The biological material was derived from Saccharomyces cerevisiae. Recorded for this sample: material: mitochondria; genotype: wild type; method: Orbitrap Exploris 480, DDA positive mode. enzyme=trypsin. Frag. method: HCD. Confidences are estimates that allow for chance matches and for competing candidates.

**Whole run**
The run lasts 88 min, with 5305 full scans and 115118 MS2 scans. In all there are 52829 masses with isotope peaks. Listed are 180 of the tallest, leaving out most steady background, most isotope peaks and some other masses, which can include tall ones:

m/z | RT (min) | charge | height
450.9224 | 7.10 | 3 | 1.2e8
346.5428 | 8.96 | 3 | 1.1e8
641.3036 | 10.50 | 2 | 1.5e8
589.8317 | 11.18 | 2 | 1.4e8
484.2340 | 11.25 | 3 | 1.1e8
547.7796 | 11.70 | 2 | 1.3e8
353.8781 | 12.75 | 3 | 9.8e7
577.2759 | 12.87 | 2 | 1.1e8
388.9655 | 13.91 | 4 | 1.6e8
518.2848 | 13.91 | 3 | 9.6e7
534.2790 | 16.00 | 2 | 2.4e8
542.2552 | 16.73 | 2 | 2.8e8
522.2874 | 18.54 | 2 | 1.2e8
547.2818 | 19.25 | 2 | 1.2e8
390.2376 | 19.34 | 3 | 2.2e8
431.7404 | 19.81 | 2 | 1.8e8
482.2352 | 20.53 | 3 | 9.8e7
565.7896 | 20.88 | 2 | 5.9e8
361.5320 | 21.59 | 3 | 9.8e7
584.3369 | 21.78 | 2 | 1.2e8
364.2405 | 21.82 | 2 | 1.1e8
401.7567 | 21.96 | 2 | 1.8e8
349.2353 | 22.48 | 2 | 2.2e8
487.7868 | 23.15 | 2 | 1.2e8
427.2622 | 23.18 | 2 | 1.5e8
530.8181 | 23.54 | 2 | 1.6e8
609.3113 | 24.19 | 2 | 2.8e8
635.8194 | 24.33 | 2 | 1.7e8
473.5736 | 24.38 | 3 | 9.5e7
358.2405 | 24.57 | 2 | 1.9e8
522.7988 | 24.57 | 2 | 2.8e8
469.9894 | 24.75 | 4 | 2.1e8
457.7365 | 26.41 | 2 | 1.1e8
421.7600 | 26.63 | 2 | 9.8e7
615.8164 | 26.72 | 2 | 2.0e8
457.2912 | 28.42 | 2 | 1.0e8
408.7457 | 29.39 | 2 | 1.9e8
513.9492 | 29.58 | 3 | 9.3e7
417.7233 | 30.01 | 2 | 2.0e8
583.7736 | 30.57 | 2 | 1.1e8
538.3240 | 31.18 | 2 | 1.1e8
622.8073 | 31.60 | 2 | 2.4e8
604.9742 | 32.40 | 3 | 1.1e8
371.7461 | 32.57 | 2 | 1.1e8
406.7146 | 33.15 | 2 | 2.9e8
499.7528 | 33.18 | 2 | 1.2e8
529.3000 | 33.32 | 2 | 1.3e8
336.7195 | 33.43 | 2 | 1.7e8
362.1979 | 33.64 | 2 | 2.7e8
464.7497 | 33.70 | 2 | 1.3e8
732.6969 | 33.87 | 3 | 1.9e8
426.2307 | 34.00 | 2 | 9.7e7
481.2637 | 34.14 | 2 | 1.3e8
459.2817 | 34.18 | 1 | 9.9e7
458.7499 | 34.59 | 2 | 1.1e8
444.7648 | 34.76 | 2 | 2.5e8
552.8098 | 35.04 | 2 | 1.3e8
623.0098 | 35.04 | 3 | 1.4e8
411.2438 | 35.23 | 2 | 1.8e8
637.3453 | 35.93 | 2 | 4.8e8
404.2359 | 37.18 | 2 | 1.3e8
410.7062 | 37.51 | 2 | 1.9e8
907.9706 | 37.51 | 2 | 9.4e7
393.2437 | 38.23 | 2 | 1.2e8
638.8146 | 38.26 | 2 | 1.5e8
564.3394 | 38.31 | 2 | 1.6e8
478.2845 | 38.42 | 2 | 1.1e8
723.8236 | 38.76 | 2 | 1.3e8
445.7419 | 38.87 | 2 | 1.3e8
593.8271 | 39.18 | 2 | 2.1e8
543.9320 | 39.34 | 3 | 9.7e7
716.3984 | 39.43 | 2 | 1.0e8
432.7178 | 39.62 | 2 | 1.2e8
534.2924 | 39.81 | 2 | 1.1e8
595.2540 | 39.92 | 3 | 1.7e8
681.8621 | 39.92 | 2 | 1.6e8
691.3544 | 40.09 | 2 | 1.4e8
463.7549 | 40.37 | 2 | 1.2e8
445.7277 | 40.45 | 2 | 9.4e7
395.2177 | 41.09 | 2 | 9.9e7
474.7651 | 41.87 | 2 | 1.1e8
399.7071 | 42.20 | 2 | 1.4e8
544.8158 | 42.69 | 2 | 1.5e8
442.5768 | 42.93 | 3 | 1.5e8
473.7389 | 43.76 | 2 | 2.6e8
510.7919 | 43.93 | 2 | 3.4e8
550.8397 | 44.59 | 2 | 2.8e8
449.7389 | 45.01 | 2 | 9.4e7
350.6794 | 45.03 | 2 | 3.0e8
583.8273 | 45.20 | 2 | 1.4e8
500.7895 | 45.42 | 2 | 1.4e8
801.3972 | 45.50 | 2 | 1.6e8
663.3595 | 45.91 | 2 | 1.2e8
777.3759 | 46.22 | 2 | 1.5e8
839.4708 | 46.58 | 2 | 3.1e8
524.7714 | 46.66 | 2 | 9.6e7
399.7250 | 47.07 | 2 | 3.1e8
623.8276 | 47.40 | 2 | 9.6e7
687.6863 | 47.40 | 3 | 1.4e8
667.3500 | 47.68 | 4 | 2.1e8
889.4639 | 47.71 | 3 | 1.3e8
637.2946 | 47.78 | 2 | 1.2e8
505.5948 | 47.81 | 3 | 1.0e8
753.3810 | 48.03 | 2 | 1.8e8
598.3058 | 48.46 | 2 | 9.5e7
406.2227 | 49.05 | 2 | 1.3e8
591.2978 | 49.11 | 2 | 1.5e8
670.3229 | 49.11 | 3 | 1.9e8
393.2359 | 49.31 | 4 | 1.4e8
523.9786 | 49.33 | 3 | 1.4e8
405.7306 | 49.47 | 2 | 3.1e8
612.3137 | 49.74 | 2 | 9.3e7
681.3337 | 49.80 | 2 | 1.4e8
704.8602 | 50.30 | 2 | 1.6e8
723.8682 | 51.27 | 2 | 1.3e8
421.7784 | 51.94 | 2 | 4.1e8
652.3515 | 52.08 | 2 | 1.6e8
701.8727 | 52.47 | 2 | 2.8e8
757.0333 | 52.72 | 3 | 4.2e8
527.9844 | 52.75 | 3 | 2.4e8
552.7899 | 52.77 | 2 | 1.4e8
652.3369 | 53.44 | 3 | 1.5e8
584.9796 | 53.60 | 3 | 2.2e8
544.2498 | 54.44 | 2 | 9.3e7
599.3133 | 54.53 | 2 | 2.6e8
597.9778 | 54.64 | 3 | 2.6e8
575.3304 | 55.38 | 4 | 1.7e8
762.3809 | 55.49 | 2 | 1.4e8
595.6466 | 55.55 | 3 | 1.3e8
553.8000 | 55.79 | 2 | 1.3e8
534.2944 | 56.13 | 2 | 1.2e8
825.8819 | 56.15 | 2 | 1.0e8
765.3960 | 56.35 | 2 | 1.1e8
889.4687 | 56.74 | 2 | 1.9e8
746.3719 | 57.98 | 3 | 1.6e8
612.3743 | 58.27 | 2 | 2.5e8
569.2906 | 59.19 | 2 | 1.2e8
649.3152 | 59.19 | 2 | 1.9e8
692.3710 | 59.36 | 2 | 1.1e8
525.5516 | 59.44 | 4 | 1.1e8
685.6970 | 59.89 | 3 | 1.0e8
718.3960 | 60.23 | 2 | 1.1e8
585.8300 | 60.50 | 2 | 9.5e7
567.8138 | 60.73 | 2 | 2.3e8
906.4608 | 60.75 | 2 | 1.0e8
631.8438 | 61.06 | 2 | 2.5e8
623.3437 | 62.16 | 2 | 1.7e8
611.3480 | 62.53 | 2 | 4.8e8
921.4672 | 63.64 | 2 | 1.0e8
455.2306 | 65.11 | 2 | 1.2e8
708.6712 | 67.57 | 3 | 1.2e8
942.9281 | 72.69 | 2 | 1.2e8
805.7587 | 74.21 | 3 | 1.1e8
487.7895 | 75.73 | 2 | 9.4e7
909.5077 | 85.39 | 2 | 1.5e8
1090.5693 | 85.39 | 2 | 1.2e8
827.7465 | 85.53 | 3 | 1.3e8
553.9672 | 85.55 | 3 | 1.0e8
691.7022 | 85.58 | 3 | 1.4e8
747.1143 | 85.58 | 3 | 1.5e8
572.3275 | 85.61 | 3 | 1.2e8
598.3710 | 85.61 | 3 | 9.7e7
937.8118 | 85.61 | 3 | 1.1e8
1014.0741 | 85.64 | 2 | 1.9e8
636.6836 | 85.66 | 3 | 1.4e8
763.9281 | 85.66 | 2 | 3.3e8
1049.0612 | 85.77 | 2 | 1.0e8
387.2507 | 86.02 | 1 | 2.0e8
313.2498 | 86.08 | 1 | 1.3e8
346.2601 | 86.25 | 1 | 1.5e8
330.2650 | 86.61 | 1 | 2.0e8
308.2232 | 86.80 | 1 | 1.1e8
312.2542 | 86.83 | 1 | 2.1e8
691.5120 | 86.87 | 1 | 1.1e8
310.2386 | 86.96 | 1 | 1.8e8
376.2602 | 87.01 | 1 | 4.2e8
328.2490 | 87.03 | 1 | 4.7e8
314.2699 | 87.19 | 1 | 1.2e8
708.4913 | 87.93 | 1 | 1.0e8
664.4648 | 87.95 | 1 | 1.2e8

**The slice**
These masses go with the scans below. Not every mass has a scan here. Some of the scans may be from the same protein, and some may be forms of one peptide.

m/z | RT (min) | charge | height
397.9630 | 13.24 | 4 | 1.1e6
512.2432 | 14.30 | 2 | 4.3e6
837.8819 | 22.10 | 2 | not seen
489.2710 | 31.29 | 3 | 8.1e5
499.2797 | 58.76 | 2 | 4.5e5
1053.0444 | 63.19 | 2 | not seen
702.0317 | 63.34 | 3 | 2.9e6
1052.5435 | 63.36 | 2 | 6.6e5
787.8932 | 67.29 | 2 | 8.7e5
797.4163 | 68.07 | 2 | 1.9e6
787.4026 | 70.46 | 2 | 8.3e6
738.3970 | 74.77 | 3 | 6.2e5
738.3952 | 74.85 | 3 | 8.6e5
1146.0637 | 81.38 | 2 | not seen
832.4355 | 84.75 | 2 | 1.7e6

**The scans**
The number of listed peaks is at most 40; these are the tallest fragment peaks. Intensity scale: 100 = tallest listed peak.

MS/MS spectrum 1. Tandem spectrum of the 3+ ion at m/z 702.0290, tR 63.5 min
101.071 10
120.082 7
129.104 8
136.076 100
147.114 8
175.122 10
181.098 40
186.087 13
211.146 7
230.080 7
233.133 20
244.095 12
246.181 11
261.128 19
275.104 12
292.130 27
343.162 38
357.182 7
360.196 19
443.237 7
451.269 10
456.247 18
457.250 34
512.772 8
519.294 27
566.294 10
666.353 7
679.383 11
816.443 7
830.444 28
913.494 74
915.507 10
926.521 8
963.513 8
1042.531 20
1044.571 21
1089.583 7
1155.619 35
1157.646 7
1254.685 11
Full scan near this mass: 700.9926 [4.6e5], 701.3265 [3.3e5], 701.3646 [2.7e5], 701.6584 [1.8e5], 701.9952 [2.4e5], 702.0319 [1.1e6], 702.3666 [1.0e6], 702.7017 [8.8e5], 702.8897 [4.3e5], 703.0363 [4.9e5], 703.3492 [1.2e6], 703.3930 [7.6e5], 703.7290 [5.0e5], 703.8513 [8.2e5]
Likeliest peptide: YQTTLDQVLEPHIDYLR
Reliability: very strong
From: Mitochondrial translation factor 2 (MTF2, P10849)
Peak identities: {"101.071": "immonium Q", "136.076": "immonium Y", "175.122": "y1", "244.095": "int(DQ)", "275.104": "b2-NH3", "292.130": "b2", "343.162": "int(DQV)", "451.269": "y3", "456.247": "int(LDQV)", "457.250": "y7(2+)", "512.772": "y8-H2O(2+)", "566.294": "y4", "679.383": "y5", "816.443": "y6", "913.494": "y7", "1042.531": "y8", "1155.619": "y9", "1254.685": "y10"}

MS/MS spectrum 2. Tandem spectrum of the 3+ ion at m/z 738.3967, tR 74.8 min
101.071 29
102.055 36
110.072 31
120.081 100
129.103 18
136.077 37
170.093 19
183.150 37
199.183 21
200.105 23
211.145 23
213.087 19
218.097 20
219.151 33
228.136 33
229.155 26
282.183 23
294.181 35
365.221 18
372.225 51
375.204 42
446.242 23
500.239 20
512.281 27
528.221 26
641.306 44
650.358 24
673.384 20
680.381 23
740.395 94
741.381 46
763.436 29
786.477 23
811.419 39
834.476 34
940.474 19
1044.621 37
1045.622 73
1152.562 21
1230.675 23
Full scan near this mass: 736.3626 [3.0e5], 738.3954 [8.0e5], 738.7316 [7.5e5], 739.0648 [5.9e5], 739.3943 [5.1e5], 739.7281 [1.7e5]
Likeliest peptide: FDHGAIVAQTEPLAIATMLSK
Reliability: strong
From: Methionyl-tRNA formyltransferase, mitochondrial (FMT1, P32785)
Peak identities: {"101.071": "immonium Q", "102.055": "immonium E", "110.072": "immonium H", "120.081": "immonium F", "129.103": "y1-H2O", "282.183": "int(PLA)", "528.221": "b5", "641.306": "b6", "650.358": "y6", "763.436": "y7", "811.419": "b8", "834.476": "y8", "1044.621": "y10"}

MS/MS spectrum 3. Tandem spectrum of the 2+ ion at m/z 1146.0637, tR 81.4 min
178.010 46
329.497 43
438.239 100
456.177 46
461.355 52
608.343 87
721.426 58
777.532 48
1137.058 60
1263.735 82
Likeliest peptide: QGNPENDGSGAPFNAIIAVSFGK as its M+1 isotope
Reliability: weak
From: Methionyl-tRNA formyltransferase, mitochondrial (FMT1, P32785), if the peptide is right
Peak identities: {"438.239": "y4", "608.343": "y6", "721.426": "y7", "1137.058": "precursor-NH3(2+)", "1263.735": "y12"}

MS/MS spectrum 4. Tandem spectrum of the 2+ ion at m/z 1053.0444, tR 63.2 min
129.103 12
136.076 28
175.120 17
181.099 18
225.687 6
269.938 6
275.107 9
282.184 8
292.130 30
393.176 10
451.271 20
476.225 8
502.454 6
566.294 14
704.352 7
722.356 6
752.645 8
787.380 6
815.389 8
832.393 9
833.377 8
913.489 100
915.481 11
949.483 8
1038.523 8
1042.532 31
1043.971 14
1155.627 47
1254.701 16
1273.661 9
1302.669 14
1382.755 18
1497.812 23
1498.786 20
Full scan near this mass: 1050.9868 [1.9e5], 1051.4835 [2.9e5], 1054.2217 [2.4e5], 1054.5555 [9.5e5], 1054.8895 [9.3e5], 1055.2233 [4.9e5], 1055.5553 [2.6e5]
Likeliest peptide: YQTTLDQVLEPHIDYLR as its M+1 isotope
Reliability: very strong
From: Mitochondrial translation factor 2 (MTF2, P10849)
Peak identities: {"136.076": "immonium Y", "175.120": "y1", "275.107": "b2-NH3", "292.130": "b2", "393.176": "b3", "451.271": "y3", "476.225": "b4-H2O", "566.294": "y4", "704.352": "b12-H2O(2+)", "832.393": "b7-H2O", "833.377": "b7-NH3", "913.489": "y7", "949.483": "b8", "1042.532": "y8", "1155.627": "y9", "1254.701": "y10", "1382.755": "y11"}

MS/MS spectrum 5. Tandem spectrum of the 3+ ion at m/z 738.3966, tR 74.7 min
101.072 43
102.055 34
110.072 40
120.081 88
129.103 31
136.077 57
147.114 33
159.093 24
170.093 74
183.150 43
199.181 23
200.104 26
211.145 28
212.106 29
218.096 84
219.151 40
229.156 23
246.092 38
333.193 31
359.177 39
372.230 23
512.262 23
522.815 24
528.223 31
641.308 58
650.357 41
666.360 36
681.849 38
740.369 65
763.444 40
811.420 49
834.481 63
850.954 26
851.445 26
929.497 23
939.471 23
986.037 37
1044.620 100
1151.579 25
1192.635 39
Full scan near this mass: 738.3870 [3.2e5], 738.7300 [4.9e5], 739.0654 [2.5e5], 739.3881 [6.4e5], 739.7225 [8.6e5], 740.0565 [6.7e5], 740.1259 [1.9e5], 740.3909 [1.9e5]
The same precursor as scan 2 and at about the same time. The peaks in common include scan 2's b5, b6, b8, y6, y7, y8 and y10.
Likeliest peptide: FDHGAIVAQTEPLAIATMLSK
Reliability: very strong
From: Methionyl-tRNA formyltransferase, mitochondrial (FMT1, P32785)
Peak identities: {"101.072": "immonium Q", "102.055": "immonium E", "110.072": "immonium H", "120.081": "immonium F", "129.103": "y1-H2O", "147.114": "y1", "183.150": "int(PL-CO)", "200.104": "int(AQ)", "211.145": "int(PL)", "522.815": "y10(2+)", "528.223": "b5", "641.308": "b6", "650.357": "y6", "681.849": "b13-NH3(2+)", "763.444": "y7", "811.420": "b8", "834.481": "y8", "939.471": "b9", "1044.620": "y10"}

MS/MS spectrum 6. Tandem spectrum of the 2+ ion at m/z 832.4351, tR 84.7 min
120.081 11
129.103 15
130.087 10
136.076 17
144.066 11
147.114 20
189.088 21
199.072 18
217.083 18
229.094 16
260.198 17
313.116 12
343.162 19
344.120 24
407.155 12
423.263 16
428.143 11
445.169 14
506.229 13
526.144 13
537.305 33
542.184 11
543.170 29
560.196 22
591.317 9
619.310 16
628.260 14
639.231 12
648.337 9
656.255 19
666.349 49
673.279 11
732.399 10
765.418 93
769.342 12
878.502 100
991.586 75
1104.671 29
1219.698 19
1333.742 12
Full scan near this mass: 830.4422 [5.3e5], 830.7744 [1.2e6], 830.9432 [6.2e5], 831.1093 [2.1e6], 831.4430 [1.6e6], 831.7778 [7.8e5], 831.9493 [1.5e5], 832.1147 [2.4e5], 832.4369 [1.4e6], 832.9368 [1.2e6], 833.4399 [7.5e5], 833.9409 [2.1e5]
Likeliest peptide: DTNNDLLIVENYLK
Reliability: very strong
From: Mitochondrial translation factor 2 (MTF2, P10849)
Peak identities: {"129.103": "y1-H2O", "130.087": "y1-NH3", "136.076": "immonium Y", "147.114": "y1", "189.088": "a2", "199.072": "b2-H2O", "217.083": "b2", "229.094": "int(NN)", "260.198": "y2", "313.116": "b3-H2O", "343.162": "int(NDL)", "344.120": "int(NND)", "407.155": "int(ENY)", "423.263": "y3", "428.143": "b4-NH3", "445.169": "b4", "506.229": "int(VENY)", "537.305": "y4", "542.184": "b5-H2O", "543.170": "b5-NH3", "560.196": "b5", "648.337": "y5-H2O", "656.255": "b6-NH3", "666.349": "y5", "673.279": "b6", "765.418": "y6", "769.342": "b7-NH3", "878.502": "y7", "991.586": "y8", "1104.671": "y9", "1219.698": "y10", "1333.742": "y11"}

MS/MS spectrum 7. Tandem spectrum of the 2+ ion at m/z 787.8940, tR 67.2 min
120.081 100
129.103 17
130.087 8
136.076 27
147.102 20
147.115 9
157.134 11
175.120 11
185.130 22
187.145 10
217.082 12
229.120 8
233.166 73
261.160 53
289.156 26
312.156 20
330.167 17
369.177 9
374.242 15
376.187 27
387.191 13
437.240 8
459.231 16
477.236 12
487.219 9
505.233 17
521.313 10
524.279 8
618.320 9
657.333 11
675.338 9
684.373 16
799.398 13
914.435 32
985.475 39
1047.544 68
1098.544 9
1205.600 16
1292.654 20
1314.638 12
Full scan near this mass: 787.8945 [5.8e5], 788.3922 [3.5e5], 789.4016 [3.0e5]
Likeliest peptide: FLDTLAN(deam)DYFLNK
Reliability: very strong
From: Large ribosomal subunit protein uL29m (MRPL4, P36517)
Peak identities: {"120.081": "immonium F", "129.103": "y1-H2O", "130.087": "y1-NH3", "136.076": "immonium Y", "147.115": "y1", "157.134": "int(LA-CO)", "185.130": "int(LA)", "217.082": "int(DT)", "229.120": "int(LD)", "233.166": "a2", "261.160": "b2", "312.156": "int(LDT-H2O)", "330.167": "int(LDT)", "374.242": "y3", "376.187": "b3", "459.231": "b4-H2O", "477.236": "b4", "521.313": "y4", "684.373": "y5", "799.398": "y6", "914.435": "y7", "985.475": "y8", "1098.544": "y9", "1314.638": "b11"}

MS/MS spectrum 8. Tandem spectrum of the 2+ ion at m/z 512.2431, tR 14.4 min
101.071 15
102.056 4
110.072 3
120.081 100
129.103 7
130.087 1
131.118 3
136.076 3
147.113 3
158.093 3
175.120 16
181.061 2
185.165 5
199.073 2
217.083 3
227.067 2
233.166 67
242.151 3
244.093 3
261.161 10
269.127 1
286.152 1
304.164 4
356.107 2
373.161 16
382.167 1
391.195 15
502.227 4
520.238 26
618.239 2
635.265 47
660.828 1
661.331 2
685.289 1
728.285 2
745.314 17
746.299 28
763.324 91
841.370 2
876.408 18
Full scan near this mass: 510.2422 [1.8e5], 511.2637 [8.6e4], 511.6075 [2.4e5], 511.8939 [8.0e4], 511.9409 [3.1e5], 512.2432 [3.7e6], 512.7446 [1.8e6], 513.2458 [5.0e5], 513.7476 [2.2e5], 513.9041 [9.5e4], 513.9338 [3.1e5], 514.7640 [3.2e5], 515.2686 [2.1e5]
Likeliest peptide: FLQDESER
Reliability: very strong
From: Large ribosomal subunit protein uL29m (MRPL4, P36517)
Peak identities: {"101.071": "immonium Q", "102.056": "immonium E", "120.081": "immonium F", "158.093": "y1-NH3", "175.120": "y1", "199.073": "int(ES-H2O)", "217.083": "int(ES)", "233.166": "a2", "242.151": "int(LQ)", "244.093": "int(QD)", "261.161": "b2", "286.152": "y2-H2O", "304.164": "y2", "373.161": "y6-H2O(2+)", "382.167": "y6(2+)", "391.195": "y3", "502.227": "y4-H2O", "520.238": "y4", "618.239": "y5-NH3", "635.265": "y5", "745.314": "y6-H2O", "746.299": "y6-NH3", "763.324": "y6", "876.408": "y7"}

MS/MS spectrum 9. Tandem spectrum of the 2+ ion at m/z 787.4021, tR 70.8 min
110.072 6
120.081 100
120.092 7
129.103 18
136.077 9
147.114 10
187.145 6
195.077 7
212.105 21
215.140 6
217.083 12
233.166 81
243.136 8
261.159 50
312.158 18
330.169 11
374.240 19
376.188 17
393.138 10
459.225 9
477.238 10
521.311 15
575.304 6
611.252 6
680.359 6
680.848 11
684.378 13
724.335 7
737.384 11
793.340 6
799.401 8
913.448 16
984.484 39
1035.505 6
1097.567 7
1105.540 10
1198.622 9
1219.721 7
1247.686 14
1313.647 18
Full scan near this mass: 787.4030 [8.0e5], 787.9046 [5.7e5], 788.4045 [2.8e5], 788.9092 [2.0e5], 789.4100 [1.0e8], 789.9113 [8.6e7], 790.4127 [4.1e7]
Compared with scan 7, this peptide measures about 0.98 Da lighter. Shared peaks include that scan's b2, b3, b4, y1, y3, y4, y5 and y6. Shifted by that mass: that scan's b11 to 1313.647, y7 to 913.448, y8 to 984.484, y9 to 1097.567.
Likeliest peptide: FLDTLANDYFLNK
Reliability: very strong
From: Large ribosomal subunit protein uL29m (MRPL4, P36517)
Peak identities: {"120.081": "immonium F", "129.103": "y1-H2O", "136.077": "immonium Y", "147.114": "y1", "187.145": "int(TL-CO)", "215.140": "int(TL)", "217.083": "int(DT)", "233.166": "a2", "261.159": "b2", "312.158": "int(LDT-H2O)", "330.169": "int(LDT)", "374.240": "y3", "376.188": "b3", "459.225": "b4-H2O", "477.238": "b4", "521.311": "y4", "684.378": "y5", "799.401": "y6", "913.448": "y7", "984.484": "y8", "1097.567": "y9", "1198.622": "y10", "1313.647": "b11"}

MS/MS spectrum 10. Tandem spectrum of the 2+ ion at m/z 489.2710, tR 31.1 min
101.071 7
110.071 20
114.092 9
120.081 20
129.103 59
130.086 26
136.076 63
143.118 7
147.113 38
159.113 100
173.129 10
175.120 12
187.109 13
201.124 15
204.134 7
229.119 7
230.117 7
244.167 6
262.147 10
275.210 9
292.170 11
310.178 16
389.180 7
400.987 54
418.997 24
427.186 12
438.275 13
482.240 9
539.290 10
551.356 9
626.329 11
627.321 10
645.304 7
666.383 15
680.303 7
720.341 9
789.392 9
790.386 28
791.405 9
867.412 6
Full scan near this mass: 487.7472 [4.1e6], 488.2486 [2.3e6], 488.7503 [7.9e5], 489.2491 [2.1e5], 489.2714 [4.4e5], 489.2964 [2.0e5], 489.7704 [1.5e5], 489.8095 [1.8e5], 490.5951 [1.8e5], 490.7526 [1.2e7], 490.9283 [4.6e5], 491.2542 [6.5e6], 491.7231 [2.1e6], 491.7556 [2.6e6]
Likeliest peptide: (pyro)-QSLDIYKK
Reliability: very strong
From: Mitochondrial translation factor 2 (MTF2, P10849)
Peak identities: {"101.071": "immonium Q", "129.103": "y1-H2O", "130.086": "y1-NH3", "136.076": "immonium Y", "147.113": "y1", "275.210": "y2", "427.186": "b4", "438.275": "y3", "551.356": "y4", "666.383": "y5"}

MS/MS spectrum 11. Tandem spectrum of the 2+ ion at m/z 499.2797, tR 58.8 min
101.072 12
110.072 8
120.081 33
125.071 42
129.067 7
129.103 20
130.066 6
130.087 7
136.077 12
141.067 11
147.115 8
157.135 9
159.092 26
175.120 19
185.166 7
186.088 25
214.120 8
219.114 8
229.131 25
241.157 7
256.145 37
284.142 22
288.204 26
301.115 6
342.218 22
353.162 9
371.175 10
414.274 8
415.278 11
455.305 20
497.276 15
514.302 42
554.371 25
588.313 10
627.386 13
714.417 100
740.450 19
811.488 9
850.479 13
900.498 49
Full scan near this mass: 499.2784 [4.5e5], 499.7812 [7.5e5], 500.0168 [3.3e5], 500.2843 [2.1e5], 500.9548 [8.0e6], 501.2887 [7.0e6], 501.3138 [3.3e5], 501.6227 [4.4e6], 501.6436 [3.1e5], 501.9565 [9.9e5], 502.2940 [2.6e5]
Likeliest peptide: PWSIPELR
Reliability: very strong
From: Large ribosomal subunit protein uL29m (MRPL4, P36517)
Peak identities: {"159.092": "immonium W", "175.120": "y1", "256.145": "a2", "284.142": "b2", "288.204": "y2", "353.162": "b3-H2O", "371.175": "b3", "497.276": "y4-NH3", "514.302": "y4", "627.386": "y5", "714.417": "y6", "900.498": "y7"}

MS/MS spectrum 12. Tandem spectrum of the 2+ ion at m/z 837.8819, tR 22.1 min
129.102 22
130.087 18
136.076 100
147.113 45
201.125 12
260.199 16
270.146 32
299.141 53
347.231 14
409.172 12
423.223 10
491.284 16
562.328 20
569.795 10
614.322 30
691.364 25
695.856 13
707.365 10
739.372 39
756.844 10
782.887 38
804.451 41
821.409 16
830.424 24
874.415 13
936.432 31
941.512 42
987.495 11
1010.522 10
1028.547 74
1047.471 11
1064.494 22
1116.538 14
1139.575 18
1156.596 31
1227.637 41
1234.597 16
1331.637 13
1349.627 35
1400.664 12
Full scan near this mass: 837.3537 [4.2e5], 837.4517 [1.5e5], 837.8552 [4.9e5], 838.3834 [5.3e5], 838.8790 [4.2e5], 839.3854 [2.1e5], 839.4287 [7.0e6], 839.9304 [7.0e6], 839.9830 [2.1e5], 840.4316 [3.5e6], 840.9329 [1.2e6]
Likeliest peptide: YYNGLQDNSEGTSVK
Reliability: strong
From: Mitochondrial translation factor 2 (MTF2, P10849)
Peak identities: {"129.102": "y1-H2O", "130.087": "y1-NH3", "136.076": "immonium Y", "147.113": "y1", "299.141": "a2", "491.284": "y5", "707.365": "y7", "821.409": "y8", "936.432": "y9", "1047.471": "y10-NH3", "1064.494": "y10", "1234.597": "y12"}

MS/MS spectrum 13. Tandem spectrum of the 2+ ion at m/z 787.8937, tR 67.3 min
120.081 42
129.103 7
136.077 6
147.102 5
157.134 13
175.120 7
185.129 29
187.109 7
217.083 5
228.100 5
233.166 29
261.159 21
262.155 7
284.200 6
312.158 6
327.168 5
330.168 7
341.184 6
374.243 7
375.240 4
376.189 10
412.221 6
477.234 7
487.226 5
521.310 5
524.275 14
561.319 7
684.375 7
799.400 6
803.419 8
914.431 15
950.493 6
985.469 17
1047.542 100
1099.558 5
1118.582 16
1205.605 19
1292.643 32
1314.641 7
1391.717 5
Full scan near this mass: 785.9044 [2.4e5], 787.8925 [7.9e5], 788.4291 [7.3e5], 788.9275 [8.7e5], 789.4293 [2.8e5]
The same precursor as scan 7 and at about the same time. The peaks in common include scan 7's b4, b11, y3, y4, y5, y6, y7 and y8.
Likeliest peptide: FLDTLAN(deam)DYFLNK
Reliability: very strong
From: Large ribosomal subunit protein uL29m (MRPL4, P36517)
Peak identities: {"120.081": "immonium F", "129.103": "y1-H2O", "136.077": "immonium Y", "233.166": "a2", "261.159": "b2", "312.158": "int(LDT-H2O)", "330.168": "int(LDT)", "374.243": "y3", "376.189": "b3", "477.234": "b4", "521.310": "y4", "684.375": "y5", "799.400": "y6", "914.431": "y7", "985.469": "y8", "1314.641": "b11"}

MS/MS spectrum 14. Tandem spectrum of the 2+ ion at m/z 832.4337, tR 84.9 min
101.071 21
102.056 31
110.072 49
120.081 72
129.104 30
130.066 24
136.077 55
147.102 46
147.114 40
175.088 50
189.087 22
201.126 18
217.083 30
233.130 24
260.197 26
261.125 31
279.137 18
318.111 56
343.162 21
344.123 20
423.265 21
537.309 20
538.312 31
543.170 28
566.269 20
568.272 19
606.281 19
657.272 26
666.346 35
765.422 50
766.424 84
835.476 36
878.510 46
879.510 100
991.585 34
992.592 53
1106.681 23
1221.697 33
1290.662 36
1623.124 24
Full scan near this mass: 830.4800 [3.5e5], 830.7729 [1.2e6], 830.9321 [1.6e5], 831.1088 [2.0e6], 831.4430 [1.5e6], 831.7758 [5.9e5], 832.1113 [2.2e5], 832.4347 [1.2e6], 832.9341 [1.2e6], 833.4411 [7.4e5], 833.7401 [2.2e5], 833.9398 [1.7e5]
The same precursor as scan 6 and at about the same time. Recurring here: that scan's y1, y2, y3, y4, y5, y6, y7 and y8.
Likeliest peptide: DTNNDLLIVENYLK
Reliability: very strong
From: Mitochondrial translation factor 2 (MTF2, P10849)
Peak identities: {"102.056": "immonium E", "129.104": "y1-H2O", "136.077": "immonium Y", "147.114": "y1", "189.087": "a2", "217.083": "b2", "260.197": "y2", "343.162": "int(NDL)", "344.123": "int(NND)", "423.265": "y3", "537.309": "y4", "543.170": "b5-NH3", "666.346": "y5", "765.422": "y6", "766.424": "y13-NH3(2+)", "878.510": "y7", "991.585": "y8"}

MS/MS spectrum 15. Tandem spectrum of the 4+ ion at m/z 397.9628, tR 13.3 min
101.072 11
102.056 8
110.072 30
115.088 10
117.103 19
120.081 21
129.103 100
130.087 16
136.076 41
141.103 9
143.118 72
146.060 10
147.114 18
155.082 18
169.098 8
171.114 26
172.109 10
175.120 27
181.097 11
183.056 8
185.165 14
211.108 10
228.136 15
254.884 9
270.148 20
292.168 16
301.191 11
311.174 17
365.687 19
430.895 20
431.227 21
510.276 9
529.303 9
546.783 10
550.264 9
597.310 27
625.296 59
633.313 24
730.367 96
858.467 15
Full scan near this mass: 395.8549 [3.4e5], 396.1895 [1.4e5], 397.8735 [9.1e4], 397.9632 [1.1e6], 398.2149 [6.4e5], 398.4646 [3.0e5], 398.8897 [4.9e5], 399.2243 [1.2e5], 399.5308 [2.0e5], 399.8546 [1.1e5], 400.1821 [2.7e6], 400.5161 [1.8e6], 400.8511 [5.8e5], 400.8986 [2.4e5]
Likeliest peptide: VQAPTAYKPSYAHR
Reliability: very strong
From: Methionyl-tRNA formyltransferase, mitochondrial (FMT1, P32785)
Peak identities: {"101.072": "immonium Q", "110.072": "immonium H", "136.076": "immonium Y", "175.120": "y1", "211.108": "b2-NH3", "228.136": "b2", "270.148": "int(APT)", "365.687": "y6(2+)", "430.895": "y11(3+)", "431.227": "y11(3+) 13C", "546.783": "y9(2+)", "597.310": "y10(2+)", "633.313": "y5", "730.367": "y6", "858.467": "y7"}

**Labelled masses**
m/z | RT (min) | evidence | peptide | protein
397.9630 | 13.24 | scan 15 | VQAPTAYKPSYAHR | FMT1
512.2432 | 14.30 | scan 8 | FLQDESER | MRPL4
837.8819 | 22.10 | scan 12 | YYNGLQDNSEGTSVK | MTF2
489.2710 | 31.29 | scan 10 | (pyro)-QSLDIYKK | MTF2
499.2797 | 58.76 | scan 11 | PWSIPELR | MRPL4
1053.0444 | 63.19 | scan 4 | YQTTLDQVLEPHIDYLR as its M+1 isotope | MTF2
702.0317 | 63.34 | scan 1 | YQTTLDQVLEPHIDYLR | MTF2
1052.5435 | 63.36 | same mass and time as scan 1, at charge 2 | YQTTLDQVLEPHIDYLR | MTF2
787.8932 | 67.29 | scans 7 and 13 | FLDTLAN(deam)DYFLNK | MRPL4
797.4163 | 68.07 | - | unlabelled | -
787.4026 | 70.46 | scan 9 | FLDTLANDYFLNK | MRPL4
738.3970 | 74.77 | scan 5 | FDHGAIVAQTEPLAIATMLSK | FMT1
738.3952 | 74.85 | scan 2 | FDHGAIVAQTEPLAIATMLSK | FMT1
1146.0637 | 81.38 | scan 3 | QGNPENDGSGAPFNAIIAVSFGK as its M+1 isotope (uncertain) | FMT1, if the peptide is right
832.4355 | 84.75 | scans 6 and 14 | DTNNDLLIVENYLK | MTF2

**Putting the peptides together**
- Scans 1, 4, 6, 10, 12 and 14: 4 peptides of Mitochondrial translation factor 2 (MTF2, P10849). These scans cover residues 82-96, 207-223, 238-245 and 417-430 of its 440 residues.
- Scans 2, 5 and 15: 2 peptides of Methionyl-tRNA formyltransferase, mitochondrial (FMT1, P32785). These scans cover residues 193-213 and 262-275 of its 401 residues. Scan 3 may belong here too.
- Scans 7, 8, 9, 11 and 13: 3 peptides of Large ribosomal subunit protein uL29m (MRPL4, P36517). These scans cover residues 92-99, 169-176 and 179-191 of its 319 residues.